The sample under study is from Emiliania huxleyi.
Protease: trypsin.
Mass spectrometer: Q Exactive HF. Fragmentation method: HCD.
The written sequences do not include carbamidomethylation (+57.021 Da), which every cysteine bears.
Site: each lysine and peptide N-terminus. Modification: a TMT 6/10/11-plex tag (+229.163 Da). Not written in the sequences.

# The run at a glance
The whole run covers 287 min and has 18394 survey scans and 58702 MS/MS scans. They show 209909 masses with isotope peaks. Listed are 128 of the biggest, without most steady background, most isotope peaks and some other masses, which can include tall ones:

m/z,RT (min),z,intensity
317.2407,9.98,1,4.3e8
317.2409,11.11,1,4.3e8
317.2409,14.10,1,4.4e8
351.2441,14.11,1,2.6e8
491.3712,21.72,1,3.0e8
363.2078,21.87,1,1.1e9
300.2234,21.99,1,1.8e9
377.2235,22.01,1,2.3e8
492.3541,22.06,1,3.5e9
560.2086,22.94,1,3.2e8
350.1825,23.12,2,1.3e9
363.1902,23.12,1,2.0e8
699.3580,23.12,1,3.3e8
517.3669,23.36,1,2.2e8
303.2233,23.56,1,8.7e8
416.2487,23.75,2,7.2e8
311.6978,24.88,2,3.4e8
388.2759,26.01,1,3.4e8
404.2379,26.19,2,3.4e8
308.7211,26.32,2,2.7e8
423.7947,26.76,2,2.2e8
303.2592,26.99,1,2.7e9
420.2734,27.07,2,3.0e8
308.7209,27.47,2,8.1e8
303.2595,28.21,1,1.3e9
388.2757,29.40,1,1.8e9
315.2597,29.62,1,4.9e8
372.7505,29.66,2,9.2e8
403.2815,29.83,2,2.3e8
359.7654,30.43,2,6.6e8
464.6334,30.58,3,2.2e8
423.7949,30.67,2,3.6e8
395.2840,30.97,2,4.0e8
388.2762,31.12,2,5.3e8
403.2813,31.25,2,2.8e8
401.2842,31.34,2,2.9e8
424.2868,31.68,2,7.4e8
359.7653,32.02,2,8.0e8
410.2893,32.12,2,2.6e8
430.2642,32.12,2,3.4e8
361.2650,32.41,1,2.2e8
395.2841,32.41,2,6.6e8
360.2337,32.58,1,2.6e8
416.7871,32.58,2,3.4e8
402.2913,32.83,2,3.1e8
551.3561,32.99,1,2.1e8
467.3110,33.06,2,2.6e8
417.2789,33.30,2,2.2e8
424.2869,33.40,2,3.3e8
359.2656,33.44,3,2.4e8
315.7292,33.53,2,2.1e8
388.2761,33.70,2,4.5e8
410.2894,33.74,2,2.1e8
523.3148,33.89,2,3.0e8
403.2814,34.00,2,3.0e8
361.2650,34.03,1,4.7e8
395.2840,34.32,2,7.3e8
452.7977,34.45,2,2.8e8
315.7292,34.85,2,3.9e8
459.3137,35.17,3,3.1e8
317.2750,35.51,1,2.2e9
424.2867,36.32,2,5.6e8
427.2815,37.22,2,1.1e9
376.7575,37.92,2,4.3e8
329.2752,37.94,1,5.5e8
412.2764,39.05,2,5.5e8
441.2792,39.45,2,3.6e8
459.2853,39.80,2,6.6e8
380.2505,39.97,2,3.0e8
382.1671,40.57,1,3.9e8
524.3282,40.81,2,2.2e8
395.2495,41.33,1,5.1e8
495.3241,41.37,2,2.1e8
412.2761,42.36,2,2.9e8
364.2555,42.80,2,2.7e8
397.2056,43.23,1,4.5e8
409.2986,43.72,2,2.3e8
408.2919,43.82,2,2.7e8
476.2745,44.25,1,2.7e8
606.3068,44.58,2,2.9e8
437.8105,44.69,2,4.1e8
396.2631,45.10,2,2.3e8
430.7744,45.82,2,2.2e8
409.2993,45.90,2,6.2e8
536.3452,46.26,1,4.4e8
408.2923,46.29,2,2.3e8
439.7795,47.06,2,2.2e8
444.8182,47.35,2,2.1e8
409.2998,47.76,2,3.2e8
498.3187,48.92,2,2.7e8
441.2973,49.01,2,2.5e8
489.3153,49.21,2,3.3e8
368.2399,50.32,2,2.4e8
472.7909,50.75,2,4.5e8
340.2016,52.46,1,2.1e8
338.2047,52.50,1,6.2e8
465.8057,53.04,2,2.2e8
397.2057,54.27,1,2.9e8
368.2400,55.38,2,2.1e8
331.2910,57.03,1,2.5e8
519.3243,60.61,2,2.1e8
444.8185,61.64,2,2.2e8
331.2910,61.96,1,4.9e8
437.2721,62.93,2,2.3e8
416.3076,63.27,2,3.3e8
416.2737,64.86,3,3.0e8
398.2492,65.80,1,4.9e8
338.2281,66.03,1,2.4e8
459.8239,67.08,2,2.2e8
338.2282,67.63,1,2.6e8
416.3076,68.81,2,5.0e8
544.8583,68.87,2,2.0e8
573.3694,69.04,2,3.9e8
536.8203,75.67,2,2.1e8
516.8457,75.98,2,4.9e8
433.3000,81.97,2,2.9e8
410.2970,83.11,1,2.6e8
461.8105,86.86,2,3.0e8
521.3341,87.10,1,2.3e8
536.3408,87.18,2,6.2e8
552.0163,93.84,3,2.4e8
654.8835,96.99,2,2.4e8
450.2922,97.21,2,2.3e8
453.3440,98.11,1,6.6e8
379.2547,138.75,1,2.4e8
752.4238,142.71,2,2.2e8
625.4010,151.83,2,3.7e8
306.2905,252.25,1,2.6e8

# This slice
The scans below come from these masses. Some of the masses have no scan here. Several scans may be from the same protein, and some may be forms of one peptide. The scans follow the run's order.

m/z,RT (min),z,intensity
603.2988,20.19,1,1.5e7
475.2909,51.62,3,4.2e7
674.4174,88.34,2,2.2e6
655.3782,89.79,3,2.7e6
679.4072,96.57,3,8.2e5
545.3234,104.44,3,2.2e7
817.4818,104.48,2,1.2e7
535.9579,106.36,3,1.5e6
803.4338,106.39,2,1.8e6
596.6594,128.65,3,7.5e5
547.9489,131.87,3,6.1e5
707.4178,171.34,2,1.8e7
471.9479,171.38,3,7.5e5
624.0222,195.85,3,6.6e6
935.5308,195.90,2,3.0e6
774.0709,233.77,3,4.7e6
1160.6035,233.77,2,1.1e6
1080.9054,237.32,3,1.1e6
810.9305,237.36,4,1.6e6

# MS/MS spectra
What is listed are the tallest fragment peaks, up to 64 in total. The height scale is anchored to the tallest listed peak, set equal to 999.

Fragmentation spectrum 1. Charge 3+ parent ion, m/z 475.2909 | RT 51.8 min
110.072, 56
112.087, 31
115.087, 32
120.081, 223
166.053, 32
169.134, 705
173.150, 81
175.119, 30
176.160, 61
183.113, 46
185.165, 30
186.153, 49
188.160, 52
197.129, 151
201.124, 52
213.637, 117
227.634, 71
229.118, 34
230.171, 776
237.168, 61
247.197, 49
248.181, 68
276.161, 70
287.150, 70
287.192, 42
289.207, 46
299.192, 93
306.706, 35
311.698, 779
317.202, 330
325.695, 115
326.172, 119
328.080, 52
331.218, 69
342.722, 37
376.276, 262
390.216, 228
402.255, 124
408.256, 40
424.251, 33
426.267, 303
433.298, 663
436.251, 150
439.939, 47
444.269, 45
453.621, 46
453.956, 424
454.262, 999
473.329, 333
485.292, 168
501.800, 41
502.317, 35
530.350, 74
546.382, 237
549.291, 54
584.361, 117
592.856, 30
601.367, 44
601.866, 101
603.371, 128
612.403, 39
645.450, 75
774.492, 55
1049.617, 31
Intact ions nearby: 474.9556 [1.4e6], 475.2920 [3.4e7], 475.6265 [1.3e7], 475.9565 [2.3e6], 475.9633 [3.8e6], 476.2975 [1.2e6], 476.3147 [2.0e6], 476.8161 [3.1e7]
Peak identities: 376.276 y1 +K, 433.298 y2 +G, 546.382 y3 +I, 645.450 y4 +V, 774.492 y5 +E, 317.202 b1 +S, 454.262 b2 +H, 227.634 b2²⁺, 276.161 b3²⁺ +P, 325.695 b4²⁺ +V, 390.216 b5²⁺ +E, 436.251 b2-H2O, 289.207 a1, 426.267 a2, 326.172 int(PVE), 110.072 imm. H, 230.171 whole tag
Top hit: SHPVEVIGK (90%)

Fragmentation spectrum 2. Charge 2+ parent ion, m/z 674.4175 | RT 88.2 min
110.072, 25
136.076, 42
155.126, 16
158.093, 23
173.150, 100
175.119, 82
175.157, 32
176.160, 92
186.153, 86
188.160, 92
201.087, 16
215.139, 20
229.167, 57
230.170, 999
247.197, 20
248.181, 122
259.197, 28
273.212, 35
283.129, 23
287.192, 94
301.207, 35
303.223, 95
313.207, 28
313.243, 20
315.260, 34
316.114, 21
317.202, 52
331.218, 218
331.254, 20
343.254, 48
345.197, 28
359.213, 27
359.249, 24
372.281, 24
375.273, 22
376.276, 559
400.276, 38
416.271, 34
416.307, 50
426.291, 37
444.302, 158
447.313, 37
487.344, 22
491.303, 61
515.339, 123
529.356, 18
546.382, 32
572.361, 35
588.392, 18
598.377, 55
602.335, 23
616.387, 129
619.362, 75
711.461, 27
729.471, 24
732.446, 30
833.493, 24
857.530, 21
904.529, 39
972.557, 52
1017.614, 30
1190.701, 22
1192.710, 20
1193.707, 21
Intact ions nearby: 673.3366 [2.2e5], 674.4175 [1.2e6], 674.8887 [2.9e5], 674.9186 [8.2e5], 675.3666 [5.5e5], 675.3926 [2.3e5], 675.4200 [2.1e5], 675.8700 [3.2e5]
Peak identities: 376.276 y1 +K, 491.303 y2 +D, 619.362 y3 +Q, 732.446 y4 +I, 833.493 y5 +T, 904.529 y6 +A, 1017.614 y7 +L, 331.218 b1 +T, 444.302 b2 +L, 515.339 b3 +A, 616.387 b4 +T, 729.471 b5 +I, 857.530 b6 +Q, 972.557 b7 +D, 359.249 y1-NH3, 602.335 y3-NH3, 426.291 b2-H2O, 598.377 b4-H2O, 711.461 b5-H2O, 303.223 a1, 416.307 a2, 487.344 a3, 588.392 a4, 215.139 int(TI), 230.170 whole tag
Top hit: TLATIQDK (99%)

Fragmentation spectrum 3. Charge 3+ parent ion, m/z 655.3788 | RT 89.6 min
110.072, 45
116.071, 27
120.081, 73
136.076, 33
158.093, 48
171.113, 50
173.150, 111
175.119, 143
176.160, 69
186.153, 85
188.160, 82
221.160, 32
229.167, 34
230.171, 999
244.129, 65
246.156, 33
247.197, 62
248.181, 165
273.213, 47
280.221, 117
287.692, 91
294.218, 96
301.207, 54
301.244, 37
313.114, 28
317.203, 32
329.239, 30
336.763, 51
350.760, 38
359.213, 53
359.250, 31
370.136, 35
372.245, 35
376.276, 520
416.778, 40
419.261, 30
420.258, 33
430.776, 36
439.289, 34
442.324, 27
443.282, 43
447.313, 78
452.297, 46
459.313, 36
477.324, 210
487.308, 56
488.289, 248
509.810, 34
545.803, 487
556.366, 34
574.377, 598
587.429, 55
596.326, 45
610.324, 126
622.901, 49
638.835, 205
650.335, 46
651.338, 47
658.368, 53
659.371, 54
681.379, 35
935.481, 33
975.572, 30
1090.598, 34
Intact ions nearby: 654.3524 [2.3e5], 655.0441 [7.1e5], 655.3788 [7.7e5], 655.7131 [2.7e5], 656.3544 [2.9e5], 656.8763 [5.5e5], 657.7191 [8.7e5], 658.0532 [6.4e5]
Peak identities: 376.276 y1 +K, 477.324 y2 +T, 574.377 y3 +P, 287.692 y3²⁺, 587.429 b1 +K, 294.218 b1²⁺, 350.760 b2²⁺ +I, 430.776 b3²⁺ +C, 975.572 b4 +D, 488.289 b4²⁺, 1090.598 b5 +D, 545.803 b5²⁺, 610.324 b6²⁺ +E, 638.835 b7²⁺ +G, 359.250 y1-NH3, 459.313 y2-H2O, 556.366 y3-H2O, 171.113 int(GI), 230.171 whole tag
Top hit: KICDDEGIPTK at M+1 (99%)

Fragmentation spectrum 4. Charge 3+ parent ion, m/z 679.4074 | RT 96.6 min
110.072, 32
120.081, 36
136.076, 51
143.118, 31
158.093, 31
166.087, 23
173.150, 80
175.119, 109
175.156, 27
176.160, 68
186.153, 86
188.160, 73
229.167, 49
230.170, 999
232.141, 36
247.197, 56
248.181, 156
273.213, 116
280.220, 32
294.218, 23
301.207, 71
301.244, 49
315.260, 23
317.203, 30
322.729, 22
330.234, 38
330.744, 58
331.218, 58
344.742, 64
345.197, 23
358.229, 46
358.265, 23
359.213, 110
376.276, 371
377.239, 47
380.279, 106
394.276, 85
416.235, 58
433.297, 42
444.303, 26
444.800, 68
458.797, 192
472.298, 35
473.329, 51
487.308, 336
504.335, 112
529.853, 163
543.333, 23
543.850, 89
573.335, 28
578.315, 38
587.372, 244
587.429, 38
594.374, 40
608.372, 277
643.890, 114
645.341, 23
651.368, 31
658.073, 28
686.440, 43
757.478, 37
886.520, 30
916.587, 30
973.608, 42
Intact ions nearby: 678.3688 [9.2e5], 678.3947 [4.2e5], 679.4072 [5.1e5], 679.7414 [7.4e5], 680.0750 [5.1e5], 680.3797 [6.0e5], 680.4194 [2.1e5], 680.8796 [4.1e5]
Peak identities: 376.276 y1 +K, 504.335 y2 +Q, 651.368 y3 +M(+15.99), 587.429 b1 +K, 294.218 b1²⁺, 344.742 b2²⁺ +T, 394.276 b3²⁺ +V, 916.587 b4 +E, 458.797 b4²⁺, 973.608 b5 +G, 487.308 b5²⁺, 543.850 b6²⁺ +I, 608.372 b7²⁺ +E, 643.890 b8²⁺ +A, 358.265 y1-H2O, 587.372 y3-CH4SO, 686.440 y4-CH4SO, 757.478 y5-CH4SO, 886.520 y6-CH4SO, 658.073 p-CH4SO³⁺, 230.170 whole tag
Top hit: KTVEGIEAVM(+15.99)QK (99%)

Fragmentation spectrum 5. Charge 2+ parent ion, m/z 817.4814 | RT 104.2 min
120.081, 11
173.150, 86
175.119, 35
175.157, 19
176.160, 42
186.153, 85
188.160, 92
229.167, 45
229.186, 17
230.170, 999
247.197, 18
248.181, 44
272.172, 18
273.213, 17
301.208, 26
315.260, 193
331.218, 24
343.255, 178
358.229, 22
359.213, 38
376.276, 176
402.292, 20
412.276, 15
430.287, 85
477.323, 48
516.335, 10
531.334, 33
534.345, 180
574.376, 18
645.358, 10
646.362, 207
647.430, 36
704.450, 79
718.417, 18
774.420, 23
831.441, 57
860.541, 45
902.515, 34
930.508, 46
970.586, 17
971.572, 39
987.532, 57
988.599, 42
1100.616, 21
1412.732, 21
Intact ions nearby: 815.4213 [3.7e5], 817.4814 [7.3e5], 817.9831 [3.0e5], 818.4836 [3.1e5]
Peak identities: 376.276 y1 +K, 477.323 y2 +T, 534.345 y3 +G, 647.430 y4 +I, 704.450 y5 +G, 860.541 y7 +GV, 988.599 y8 +Q, 343.255 b1 +I, 430.287 b2 +S, 531.334 b3 +T, 646.362 b4 +D, 774.420 b5 +Q, 831.441 b6 +G, 930.508 b7 +V, 987.532 b8 +G, 1100.616 b9 +I, 516.335 y3-H2O, 970.586 y8-H2O, 971.572 y8-NH3, 412.276 b2-H2O, 315.260 a1, 402.292 a2, 902.515 a7, 230.170 whole tag
Top hit: ISTDQGVGIGTK (99%)

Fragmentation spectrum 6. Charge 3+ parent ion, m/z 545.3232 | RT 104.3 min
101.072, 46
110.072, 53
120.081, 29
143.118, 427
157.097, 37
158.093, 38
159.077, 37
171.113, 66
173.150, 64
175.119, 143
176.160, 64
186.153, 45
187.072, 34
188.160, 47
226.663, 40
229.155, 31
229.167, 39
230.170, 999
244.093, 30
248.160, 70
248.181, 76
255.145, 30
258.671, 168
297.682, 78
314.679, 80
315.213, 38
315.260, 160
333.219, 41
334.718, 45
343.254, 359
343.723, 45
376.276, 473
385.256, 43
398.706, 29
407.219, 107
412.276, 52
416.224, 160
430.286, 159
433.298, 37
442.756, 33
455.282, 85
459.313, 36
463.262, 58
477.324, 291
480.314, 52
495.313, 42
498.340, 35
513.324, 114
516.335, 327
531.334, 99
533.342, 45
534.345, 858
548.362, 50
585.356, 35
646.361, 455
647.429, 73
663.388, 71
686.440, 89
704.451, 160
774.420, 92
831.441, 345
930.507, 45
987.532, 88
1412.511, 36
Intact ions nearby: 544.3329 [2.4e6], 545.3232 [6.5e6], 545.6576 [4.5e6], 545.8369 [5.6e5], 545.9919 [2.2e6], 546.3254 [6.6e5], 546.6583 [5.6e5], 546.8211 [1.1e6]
Same neutral mass as scan 5, in a different charge state and at about the same time. The peaks in common include that scan's b6, b7, b8, y1, y2, y3, y4 and y5.
Peak identities: 376.276 y1 +K, 477.324 y2 +T, 534.345 y3 +G, 647.429 y4 +I, 704.451 y5 +G, 343.254 b1 +I, 430.286 b2 +S, 531.334 b3 +T, 646.361 b4 +D, 774.420 b5 +Q, 831.441 b6 +G, 930.507 b7 +V, 987.532 b8 +G, 459.313 y2-H2O, 516.335 y3-H2O, 258.671 y3-H2O²⁺, 315.213 y4-H2O²⁺, 686.440 y5-H2O, 343.723 y5-H2O²⁺, 412.276 b2-H2O, 513.324 b3-H2O, 315.260 a1, 143.118 int(GI-CO), 157.097 int(GV), 159.077 int(GT), 171.113 int(GI), 244.093 int(DQ), 101.072 imm. Q, 230.170 whole tag
Top hit: ISTDQGVGIGTK (99%)

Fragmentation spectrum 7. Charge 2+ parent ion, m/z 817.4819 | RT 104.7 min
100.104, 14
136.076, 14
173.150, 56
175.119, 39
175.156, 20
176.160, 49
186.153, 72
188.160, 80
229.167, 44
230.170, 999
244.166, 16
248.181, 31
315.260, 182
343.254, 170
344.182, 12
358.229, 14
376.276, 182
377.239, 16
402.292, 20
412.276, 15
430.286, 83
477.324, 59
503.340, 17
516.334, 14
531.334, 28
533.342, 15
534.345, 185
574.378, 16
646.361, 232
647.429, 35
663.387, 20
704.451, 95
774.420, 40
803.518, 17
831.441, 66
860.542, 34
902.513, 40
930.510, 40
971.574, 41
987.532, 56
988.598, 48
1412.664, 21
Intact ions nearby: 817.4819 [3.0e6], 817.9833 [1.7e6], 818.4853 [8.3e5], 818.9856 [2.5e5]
Same precursor as scan 5. Shared peaks include scan 5's b8, y1, y2, y3, y4, y5, y7 and y8.
Peak identities: 376.276 y1 +K, 477.324 y2 +T, 534.345 y3 +G, 647.429 y4 +I, 704.451 y5 +G, 803.518 y6 +V, 860.542 y7 +G, 988.598 y8 +Q, 343.254 b1 +I, 430.286 b2 +S, 531.334 b3 +T, 646.361 b4 +D, 774.420 b5 +Q, 831.441 b6 +G, 930.510 b7 +V, 987.532 b8 +G, 516.334 y3-H2O, 971.574 y8-NH3, 412.276 b2-H2O, 315.260 a1, 402.292 a2, 503.340 a3, 902.513 a7, 230.170 whole tag
Top hit: ISTDQGVGIGTK (99%)

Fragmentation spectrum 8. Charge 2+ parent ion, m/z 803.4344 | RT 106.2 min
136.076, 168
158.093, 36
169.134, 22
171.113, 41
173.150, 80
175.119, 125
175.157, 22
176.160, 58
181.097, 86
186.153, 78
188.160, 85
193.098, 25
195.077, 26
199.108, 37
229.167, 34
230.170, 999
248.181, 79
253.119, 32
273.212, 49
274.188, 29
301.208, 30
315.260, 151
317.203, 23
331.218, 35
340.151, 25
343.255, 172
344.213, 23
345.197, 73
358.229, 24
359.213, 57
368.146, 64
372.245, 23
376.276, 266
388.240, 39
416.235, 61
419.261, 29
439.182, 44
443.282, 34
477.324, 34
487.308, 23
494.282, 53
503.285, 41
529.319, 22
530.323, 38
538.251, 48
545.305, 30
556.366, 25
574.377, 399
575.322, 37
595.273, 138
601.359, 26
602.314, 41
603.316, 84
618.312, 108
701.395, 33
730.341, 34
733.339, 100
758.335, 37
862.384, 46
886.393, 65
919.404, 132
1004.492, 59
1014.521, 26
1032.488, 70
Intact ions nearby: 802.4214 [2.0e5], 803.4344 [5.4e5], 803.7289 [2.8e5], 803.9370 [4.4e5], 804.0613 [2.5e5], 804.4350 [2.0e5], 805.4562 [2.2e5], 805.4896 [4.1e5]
Peak identities: 376.276 y1 +K, 477.324 y2 +T, 574.377 y3 +P, 343.255 b1 +I, 503.285 b2 +C, 618.312 b3 +D, 733.339 b4 +D, 862.384 b5 +E, 919.404 b6 +G, 1032.488 b7 +I, 556.366 y3-H2O, 315.260 a1, 1004.492 a7, 230.170 whole tag
Top hit: ICDDEGIPTK (99%)

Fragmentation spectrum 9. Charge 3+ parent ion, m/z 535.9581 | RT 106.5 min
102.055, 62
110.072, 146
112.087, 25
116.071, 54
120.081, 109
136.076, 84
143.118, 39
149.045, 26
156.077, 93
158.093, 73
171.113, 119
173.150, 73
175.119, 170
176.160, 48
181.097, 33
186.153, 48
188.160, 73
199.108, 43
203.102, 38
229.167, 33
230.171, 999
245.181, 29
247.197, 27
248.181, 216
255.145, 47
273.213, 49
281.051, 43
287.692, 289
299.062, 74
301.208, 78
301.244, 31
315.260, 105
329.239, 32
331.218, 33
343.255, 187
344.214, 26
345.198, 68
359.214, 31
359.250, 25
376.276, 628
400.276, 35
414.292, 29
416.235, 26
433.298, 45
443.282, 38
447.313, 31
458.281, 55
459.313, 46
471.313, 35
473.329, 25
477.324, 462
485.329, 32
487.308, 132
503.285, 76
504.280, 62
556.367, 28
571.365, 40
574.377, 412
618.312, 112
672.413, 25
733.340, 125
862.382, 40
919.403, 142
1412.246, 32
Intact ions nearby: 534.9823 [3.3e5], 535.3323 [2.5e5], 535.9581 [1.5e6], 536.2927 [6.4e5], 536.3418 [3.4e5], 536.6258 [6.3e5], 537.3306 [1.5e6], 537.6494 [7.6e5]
Same neutral mass as scan 8, at another charge and at about the same time. Shared peaks include that scan's b2, b3, b4, b5, b6, y1, y2 and y3.
Peak identities: 376.276 y1 +K, 477.324 y2 +T, 574.377 y3 +P, 287.692 y3²⁺, 343.255 b1 +I, 503.285 b2 +C, 618.312 b3 +D, 733.340 b4 +D, 862.382 b5 +E, 919.403 b6 +G, 359.250 y1-NH3, 459.313 y2-H2O, 556.367 y3-H2O, 315.260 a1, 143.118 int(GI-CO), 171.113 int(GI), 181.097 int(PT-H2O), 199.108 int(PT), 102.055 imm. E, 230.171 whole tag
Top hit: ICDDEGIPTK (99%)

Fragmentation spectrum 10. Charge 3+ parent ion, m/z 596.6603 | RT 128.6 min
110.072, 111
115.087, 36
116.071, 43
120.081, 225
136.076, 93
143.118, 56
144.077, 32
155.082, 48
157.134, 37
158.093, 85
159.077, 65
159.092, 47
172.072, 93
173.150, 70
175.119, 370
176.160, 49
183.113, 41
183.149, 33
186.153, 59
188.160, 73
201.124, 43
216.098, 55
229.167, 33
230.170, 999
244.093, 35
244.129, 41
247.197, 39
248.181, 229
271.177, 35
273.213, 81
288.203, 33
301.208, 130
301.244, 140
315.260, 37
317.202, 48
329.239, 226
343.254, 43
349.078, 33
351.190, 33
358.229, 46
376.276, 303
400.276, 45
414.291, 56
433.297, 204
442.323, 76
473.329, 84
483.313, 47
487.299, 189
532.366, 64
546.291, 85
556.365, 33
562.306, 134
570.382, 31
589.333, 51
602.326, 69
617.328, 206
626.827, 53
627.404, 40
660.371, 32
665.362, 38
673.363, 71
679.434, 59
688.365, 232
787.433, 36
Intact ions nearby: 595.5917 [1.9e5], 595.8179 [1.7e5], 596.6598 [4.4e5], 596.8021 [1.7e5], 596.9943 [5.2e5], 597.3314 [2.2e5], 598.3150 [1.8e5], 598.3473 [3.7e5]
Peak identities: 175.119 y1 +R, 288.203 y2 +I, 487.299 y5 +GAA, 602.326 y6 +D, 673.363 y7 +A, 329.239 b1 +V, 546.291 b3 +CG, 617.328 b4 +A, 688.365 b5 +A, 787.433 b6 +V, 158.093 y1-NH3, 271.177 y2-NH3, 301.244 a1, 589.333 a4, 660.371 a5, 216.098 int(TGG), 244.093 int(ADG), 230.170 whole tag
Top hit: VCGAAVTGGLADGAAIR (99%)

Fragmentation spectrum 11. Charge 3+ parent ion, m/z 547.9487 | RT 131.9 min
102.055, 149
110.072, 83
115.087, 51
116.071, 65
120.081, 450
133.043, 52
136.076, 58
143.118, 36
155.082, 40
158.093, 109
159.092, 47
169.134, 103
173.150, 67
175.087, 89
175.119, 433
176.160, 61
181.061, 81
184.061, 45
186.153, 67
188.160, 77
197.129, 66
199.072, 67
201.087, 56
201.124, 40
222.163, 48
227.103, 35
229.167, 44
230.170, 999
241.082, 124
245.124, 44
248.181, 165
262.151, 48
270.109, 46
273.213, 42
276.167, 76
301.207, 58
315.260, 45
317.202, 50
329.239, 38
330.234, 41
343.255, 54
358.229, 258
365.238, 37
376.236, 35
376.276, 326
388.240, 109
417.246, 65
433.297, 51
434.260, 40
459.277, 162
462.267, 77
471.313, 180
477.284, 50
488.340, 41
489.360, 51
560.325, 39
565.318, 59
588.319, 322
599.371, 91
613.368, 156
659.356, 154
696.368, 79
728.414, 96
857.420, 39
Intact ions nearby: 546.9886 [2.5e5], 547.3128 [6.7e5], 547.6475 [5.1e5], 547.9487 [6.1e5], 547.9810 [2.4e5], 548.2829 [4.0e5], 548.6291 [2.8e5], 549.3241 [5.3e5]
Peak identities: 175.119 y1 +R, 262.151 y2 +S, 462.267 y4 +SL, 696.368 y6 +FS, 317.202 b1 +S, 388.240 b2 +A, 459.277 b3 +A, 588.319 b4 +E, 659.356 b5 +A, 158.093 y1-NH3, 245.124 y2-NH3, 857.420 b7-H2O, 560.325 a4, 102.055 imm. E, 120.081 imm. F, 230.170 whole tag
Top hit: SAAEAESAFSSLSR (98%)

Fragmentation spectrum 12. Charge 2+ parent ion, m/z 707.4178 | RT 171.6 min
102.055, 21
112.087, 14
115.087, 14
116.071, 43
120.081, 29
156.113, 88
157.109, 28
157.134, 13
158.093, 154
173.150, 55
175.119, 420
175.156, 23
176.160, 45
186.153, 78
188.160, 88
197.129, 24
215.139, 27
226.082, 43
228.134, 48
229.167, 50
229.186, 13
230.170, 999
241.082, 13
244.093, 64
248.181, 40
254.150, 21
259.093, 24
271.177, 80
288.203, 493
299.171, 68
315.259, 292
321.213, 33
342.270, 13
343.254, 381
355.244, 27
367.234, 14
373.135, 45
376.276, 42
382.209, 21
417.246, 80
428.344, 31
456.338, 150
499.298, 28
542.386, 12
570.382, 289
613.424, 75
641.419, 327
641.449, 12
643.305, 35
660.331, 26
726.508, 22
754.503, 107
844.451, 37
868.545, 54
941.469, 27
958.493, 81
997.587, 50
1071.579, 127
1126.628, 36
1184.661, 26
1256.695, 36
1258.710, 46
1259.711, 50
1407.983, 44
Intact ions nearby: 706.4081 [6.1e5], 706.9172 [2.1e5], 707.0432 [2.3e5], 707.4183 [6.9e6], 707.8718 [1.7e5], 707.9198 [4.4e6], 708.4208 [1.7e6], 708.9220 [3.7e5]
Peak identities: 175.119 y1 +R, 288.203 y2 +I, 417.246 y3 +E, 660.331 y5 +NE, 844.451 y7 +AI, 958.493 y8 +N, 1071.579 y9 +L, 343.254 b1 +L, 456.338 b2 +L, 570.382 b3 +N, 641.419 b4 +A, 754.503 b5 +I, 868.545 b6 +N, 997.587 b7 +E, 1126.628 b8 +E, 157.109 y1-H2O, 158.093 y1-NH3, 271.177 y2-NH3, 643.305 y5-NH3, 941.469 y8-NH3, 315.259 a1, 428.344 a2, 542.386 a3, 613.424 a4, 726.508 a5, 226.082 int(NE-H2O), 228.134 int(LN), 241.082 int(EE-H2O), 244.093 int(NE), 259.093 int(EE), 299.171 int(LNA), 373.135 int(NEE), 102.055 imm. E, 112.087 imm. R-NH3, 230.170 whole tag
Top hit: LLNAINEEIR (99%)

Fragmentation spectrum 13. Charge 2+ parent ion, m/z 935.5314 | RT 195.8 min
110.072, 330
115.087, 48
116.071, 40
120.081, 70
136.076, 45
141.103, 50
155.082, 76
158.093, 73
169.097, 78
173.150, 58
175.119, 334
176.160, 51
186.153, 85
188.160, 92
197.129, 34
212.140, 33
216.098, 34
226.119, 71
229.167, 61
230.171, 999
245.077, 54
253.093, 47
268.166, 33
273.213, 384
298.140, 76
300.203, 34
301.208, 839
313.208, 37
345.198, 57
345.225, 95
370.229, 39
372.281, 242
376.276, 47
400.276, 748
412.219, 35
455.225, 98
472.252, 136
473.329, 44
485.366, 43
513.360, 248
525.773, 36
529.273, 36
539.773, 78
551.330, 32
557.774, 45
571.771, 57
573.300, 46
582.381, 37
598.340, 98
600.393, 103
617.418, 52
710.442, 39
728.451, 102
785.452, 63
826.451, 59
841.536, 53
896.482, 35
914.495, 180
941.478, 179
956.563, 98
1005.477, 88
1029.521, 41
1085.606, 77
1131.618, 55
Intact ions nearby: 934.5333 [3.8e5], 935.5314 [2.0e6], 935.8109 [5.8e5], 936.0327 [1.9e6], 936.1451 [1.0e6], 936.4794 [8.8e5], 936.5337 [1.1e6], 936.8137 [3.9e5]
Peak identities: 175.119 y1 +R, 472.252 y4 +PAE, 573.300 y5 +T, 785.452 y7 +LV, 914.495 y8 +E, 1029.521 y9 +D, 301.208 b1 +A, 400.276 b2 +V, 513.360 b3 +I, 600.393 b4 +S, 728.451 b5 +Q, 841.536 b6 +I, 956.563 b7 +D, 1085.606 b8 +E, 158.093 y1-NH3, 455.225 y4-NH3, 896.482 y8-H2O, 582.381 b4-H2O, 710.442 b5-H2O, 273.213 a1, 372.281 a2, 485.366 a3, 141.103 int(PA-CO), 169.097 int(PA), 216.098 int(SQ), 245.077 int(DE), 298.140 int(PAE), 230.171 whole tag
Top hit: AVISQIDELVTPAER (99%)

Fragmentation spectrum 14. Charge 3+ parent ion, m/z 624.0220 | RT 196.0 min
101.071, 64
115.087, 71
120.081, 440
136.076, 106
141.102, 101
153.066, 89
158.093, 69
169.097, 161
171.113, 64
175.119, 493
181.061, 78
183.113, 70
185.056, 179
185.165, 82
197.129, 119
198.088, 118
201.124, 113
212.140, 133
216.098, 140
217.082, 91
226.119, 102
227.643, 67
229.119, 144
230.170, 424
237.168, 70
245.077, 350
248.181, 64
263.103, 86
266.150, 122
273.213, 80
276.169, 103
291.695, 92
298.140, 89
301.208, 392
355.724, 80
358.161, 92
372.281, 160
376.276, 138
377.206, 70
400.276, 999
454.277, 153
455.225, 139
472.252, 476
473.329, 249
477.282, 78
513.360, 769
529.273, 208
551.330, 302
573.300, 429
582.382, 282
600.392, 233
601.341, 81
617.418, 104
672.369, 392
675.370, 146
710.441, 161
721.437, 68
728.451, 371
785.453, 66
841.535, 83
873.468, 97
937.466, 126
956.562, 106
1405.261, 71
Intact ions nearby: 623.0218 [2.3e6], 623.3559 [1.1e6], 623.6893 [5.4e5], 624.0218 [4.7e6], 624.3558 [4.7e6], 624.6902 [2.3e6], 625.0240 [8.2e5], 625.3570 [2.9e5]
The same neutral mass as scan 13, in a different charge state and at about the same time. Shared peaks include scan 13's b4, b5, b6, b7, y1, y4, y5 and y7.
Peak identities: 175.119 y1 +R, 472.252 y4 +PAE, 573.300 y5 +T, 672.369 y6 +V, 785.453 y7 +L, 301.208 b1 +A, 400.276 b2 +V, 513.360 b3 +I, 600.392 b4 +S, 728.451 b5 +Q, 841.535 b6 +I, 956.562 b7 +D, 158.093 y1-NH3, 455.225 y4-NH3, 582.382 b4-H2O, 710.441 b5-H2O, 273.213 a1, 372.281 a2, 141.102 int(PA-CO), 169.097 int(PA), 183.113 int(IS-H2O), 198.088 int(SQ-H2O), 201.124 int(IS), 216.098 int(SQ), 217.082 int(DE-CO), 229.119 int(ID), 245.077 int(DE), 298.140 int(PAE), 358.161 int(IDE), 101.071 imm. Q, 230.170 whole tag
Top hit: AVISQIDELVTPAER (99%)

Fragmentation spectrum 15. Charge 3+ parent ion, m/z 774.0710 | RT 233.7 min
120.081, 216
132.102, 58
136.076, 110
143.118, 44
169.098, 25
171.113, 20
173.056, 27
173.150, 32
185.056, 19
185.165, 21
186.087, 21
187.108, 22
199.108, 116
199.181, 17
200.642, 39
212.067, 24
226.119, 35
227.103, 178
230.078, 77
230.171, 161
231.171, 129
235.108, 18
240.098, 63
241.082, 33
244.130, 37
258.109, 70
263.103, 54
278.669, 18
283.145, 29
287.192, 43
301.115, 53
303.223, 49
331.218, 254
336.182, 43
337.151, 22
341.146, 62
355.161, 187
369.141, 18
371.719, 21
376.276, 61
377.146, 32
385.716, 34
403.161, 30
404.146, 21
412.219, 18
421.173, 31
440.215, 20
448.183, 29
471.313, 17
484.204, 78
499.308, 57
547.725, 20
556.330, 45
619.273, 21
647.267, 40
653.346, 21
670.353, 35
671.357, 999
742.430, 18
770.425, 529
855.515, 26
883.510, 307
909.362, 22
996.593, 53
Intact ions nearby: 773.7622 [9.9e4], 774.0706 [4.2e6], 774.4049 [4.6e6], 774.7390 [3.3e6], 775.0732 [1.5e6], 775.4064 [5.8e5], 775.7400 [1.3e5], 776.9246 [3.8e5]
Peak identities: 132.102 y1 +L, 231.171 y2 +V, 331.218 b1 +T, 499.308 b3 +PA, 556.330 b4 +G, 671.357 b5 +D, 770.425 b6 +V, 883.510 b7 +L, 996.593 b8 +I, 653.346 b5-H2O, 303.223 a1, 471.313 a3, 742.430 a6, 855.515 a7, 143.118 int(AV-CO), 169.098 int(PA), 171.113 int(AV), 173.056 int(GD), 186.087 int(NA), 199.108 int(PE-CO), 226.119 int(PAG), 227.103 int(PE), 230.078 int(DN), 235.108 int(FD-CO), 240.098 int(EQ-H2O), 258.109 int(EQ), 263.103 int(FD), 301.115 int(DNA), 337.151 int(PEQ-H2O), 341.146 int(PAGD), 355.161 int(PEQ), 377.146 int(FDN), 403.161 int(QEY-H2O), 421.173 int(QEY), 440.215 int(PAGDV), 448.183 int(FDNA), 484.204 int(PEQE), 647.267 int(PEQEY), 120.081 imm. F, 136.076 imm. Y, 230.171 whole tag
Top hit: TPAGDVLIPEQEYFDNAVL (99%)

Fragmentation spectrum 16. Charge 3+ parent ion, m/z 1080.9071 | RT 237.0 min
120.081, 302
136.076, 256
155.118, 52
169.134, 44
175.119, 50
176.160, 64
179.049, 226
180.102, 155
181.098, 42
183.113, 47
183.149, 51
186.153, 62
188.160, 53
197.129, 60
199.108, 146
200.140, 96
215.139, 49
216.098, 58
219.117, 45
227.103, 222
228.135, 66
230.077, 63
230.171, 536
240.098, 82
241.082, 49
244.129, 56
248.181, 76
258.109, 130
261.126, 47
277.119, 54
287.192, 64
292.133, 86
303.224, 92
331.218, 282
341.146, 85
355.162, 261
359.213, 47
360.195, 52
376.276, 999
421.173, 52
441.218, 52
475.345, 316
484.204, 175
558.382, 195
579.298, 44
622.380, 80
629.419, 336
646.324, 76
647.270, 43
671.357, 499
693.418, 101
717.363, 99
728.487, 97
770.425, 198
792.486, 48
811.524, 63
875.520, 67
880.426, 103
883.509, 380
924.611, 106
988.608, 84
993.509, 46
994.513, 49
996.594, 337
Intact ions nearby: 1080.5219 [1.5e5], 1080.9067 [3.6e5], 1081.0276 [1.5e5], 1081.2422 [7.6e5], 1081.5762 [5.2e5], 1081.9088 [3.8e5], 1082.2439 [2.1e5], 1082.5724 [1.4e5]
Compared with scan 15, this peptide measures about 920.51 Da heavier. The peaks in common include that scan's b1, b5, b6, b7 and b8.
Peak identities: 376.276 y1 +K, 475.345 y2 +V, 622.380 y3 +M(+15.99), 693.418 y4 +A, 792.486 y5 +V, 331.218 b1 +T, 671.357 b5, 770.425 b6 +V, 883.509 b7 +L, 996.594 b8 +I, 558.382 y3-CH4SO, 629.419 y4-CH4SO, 728.487 y5-CH4SO, 875.520 y6-CH4SO, 988.608 y7-CH4SO, 303.224 a1, 199.108 int(PE-CO), 227.103 int(PE), 230.077 int(DN), 240.098 int(EQ-H2O), 258.109 int(EQ), 261.126 int(LM(+15.99)), 341.146 int(PAGD), 355.162 int(PEQ), 360.195 int(VLM(+15.99)), 421.173 int(QEY), 484.204 int(PEQE), 647.270 int(PEQEY), 120.081 imm. F, 136.076 imm. Y, 230.171 whole tag
Top hit: TPAGDVLIPEQEYFDNAVLM(+15.99)VAM(+15.99)VK (90%)

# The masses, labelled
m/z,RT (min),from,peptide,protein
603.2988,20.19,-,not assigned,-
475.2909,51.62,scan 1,SHPVEVIGK,Acetohydroxy-acid reductoisomerase (A0A7S3X672)
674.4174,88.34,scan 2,TLATIQDK,phosphoribosylaminoimidazole carboxylase (A0A7S3S5M1)
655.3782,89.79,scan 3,KICDDEGIPTK at M+1,Mesencephalic astrocyte-derived neurotrophic factor homolog (R1DIQ7)
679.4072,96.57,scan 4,KTVEGIEAVM(+15.99)QK,Mesencephalic astrocyte-derived neurotrophic factor homolog (R1DIQ7)
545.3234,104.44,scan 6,ISTDQGVGIGTK,Acetohydroxy-acid reductoisomerase (A0A7S3X672)
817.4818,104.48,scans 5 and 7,ISTDQGVGIGTK,Acetohydroxy-acid reductoisomerase (A0A7S3X672)
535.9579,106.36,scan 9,ICDDEGIPTK,Mesencephalic astrocyte-derived neurotrophic factor homolog (R1DIQ7)
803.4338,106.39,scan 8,ICDDEGIPTK,Mesencephalic astrocyte-derived neurotrophic factor homolog (R1DIQ7)
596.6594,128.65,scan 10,VCGAAVTGGLADGAAIR,phosphoribosylaminoimidazole carboxylase (A0A7S3S5M1)
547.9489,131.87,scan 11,SAAEAESAFSSLSR,phosphoribosylaminoimidazole carboxylase (A0A7S3S5M1)
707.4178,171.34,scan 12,LLNAINEEIR,Acetohydroxy-acid reductoisomerase (A0A7S3X672)
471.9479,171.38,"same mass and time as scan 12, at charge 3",LLNAINEEIR,Acetohydroxy-acid reductoisomerase (A0A7S3X672)
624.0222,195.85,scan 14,AVISQIDELVTPAER,Mesencephalic astrocyte-derived neurotrophic factor homolog (R1DIQ7)
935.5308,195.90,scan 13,AVISQIDELVTPAER,Mesencephalic astrocyte-derived neurotrophic factor homolog (R1DIQ7)
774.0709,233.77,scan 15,TPAGDVLIPEQEYFDNAVL,Acetohydroxy-acid reductoisomerase (A0A7S3X672)
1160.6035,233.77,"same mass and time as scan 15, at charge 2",TPAGDVLIPEQEYFDNAVL,Acetohydroxy-acid reductoisomerase (A0A7S3X672)
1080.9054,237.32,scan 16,TPAGDVLIPEQEYFDNAVLM(+15.99)VAM(+15.99)VK,Acetohydroxy-acid reductoisomerase (A0A7S3X672)
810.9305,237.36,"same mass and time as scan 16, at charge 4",TPAGDVLIPEQEYFDNAVLM(+15.99)VAM(+15.99)VK,Acetohydroxy-acid reductoisomerase (A0A7S3X672)

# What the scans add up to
- Scans 1, 5, 6, 7, 12, 15 and 16: 5 peptides of Acetohydroxy-acid reductoisomerase (EHUX00137_LOCUS45838, A0A7S3X672). These scans cover residues 363-387, 481-499 and 511-522 of its 524 residues.
- Scans 2, 10 and 11: 3 peptides of phosphoribosylaminoimidazole carboxylase (EHUX00137_LOCUS14617, A0A7S3S5M1). These scans cover residues 68-84, 122-129 and 186-199 of its 594 residues.
- Scans 3, 4, 8, 9, 13 and 14: 4 peptides of Mesencephalic astrocyte-derived neurotrophic factor homolog (EMIHUDRAFT_433800, R1DIQ7). These scans cover residues 32-58 and 141-151 of its 173 residues.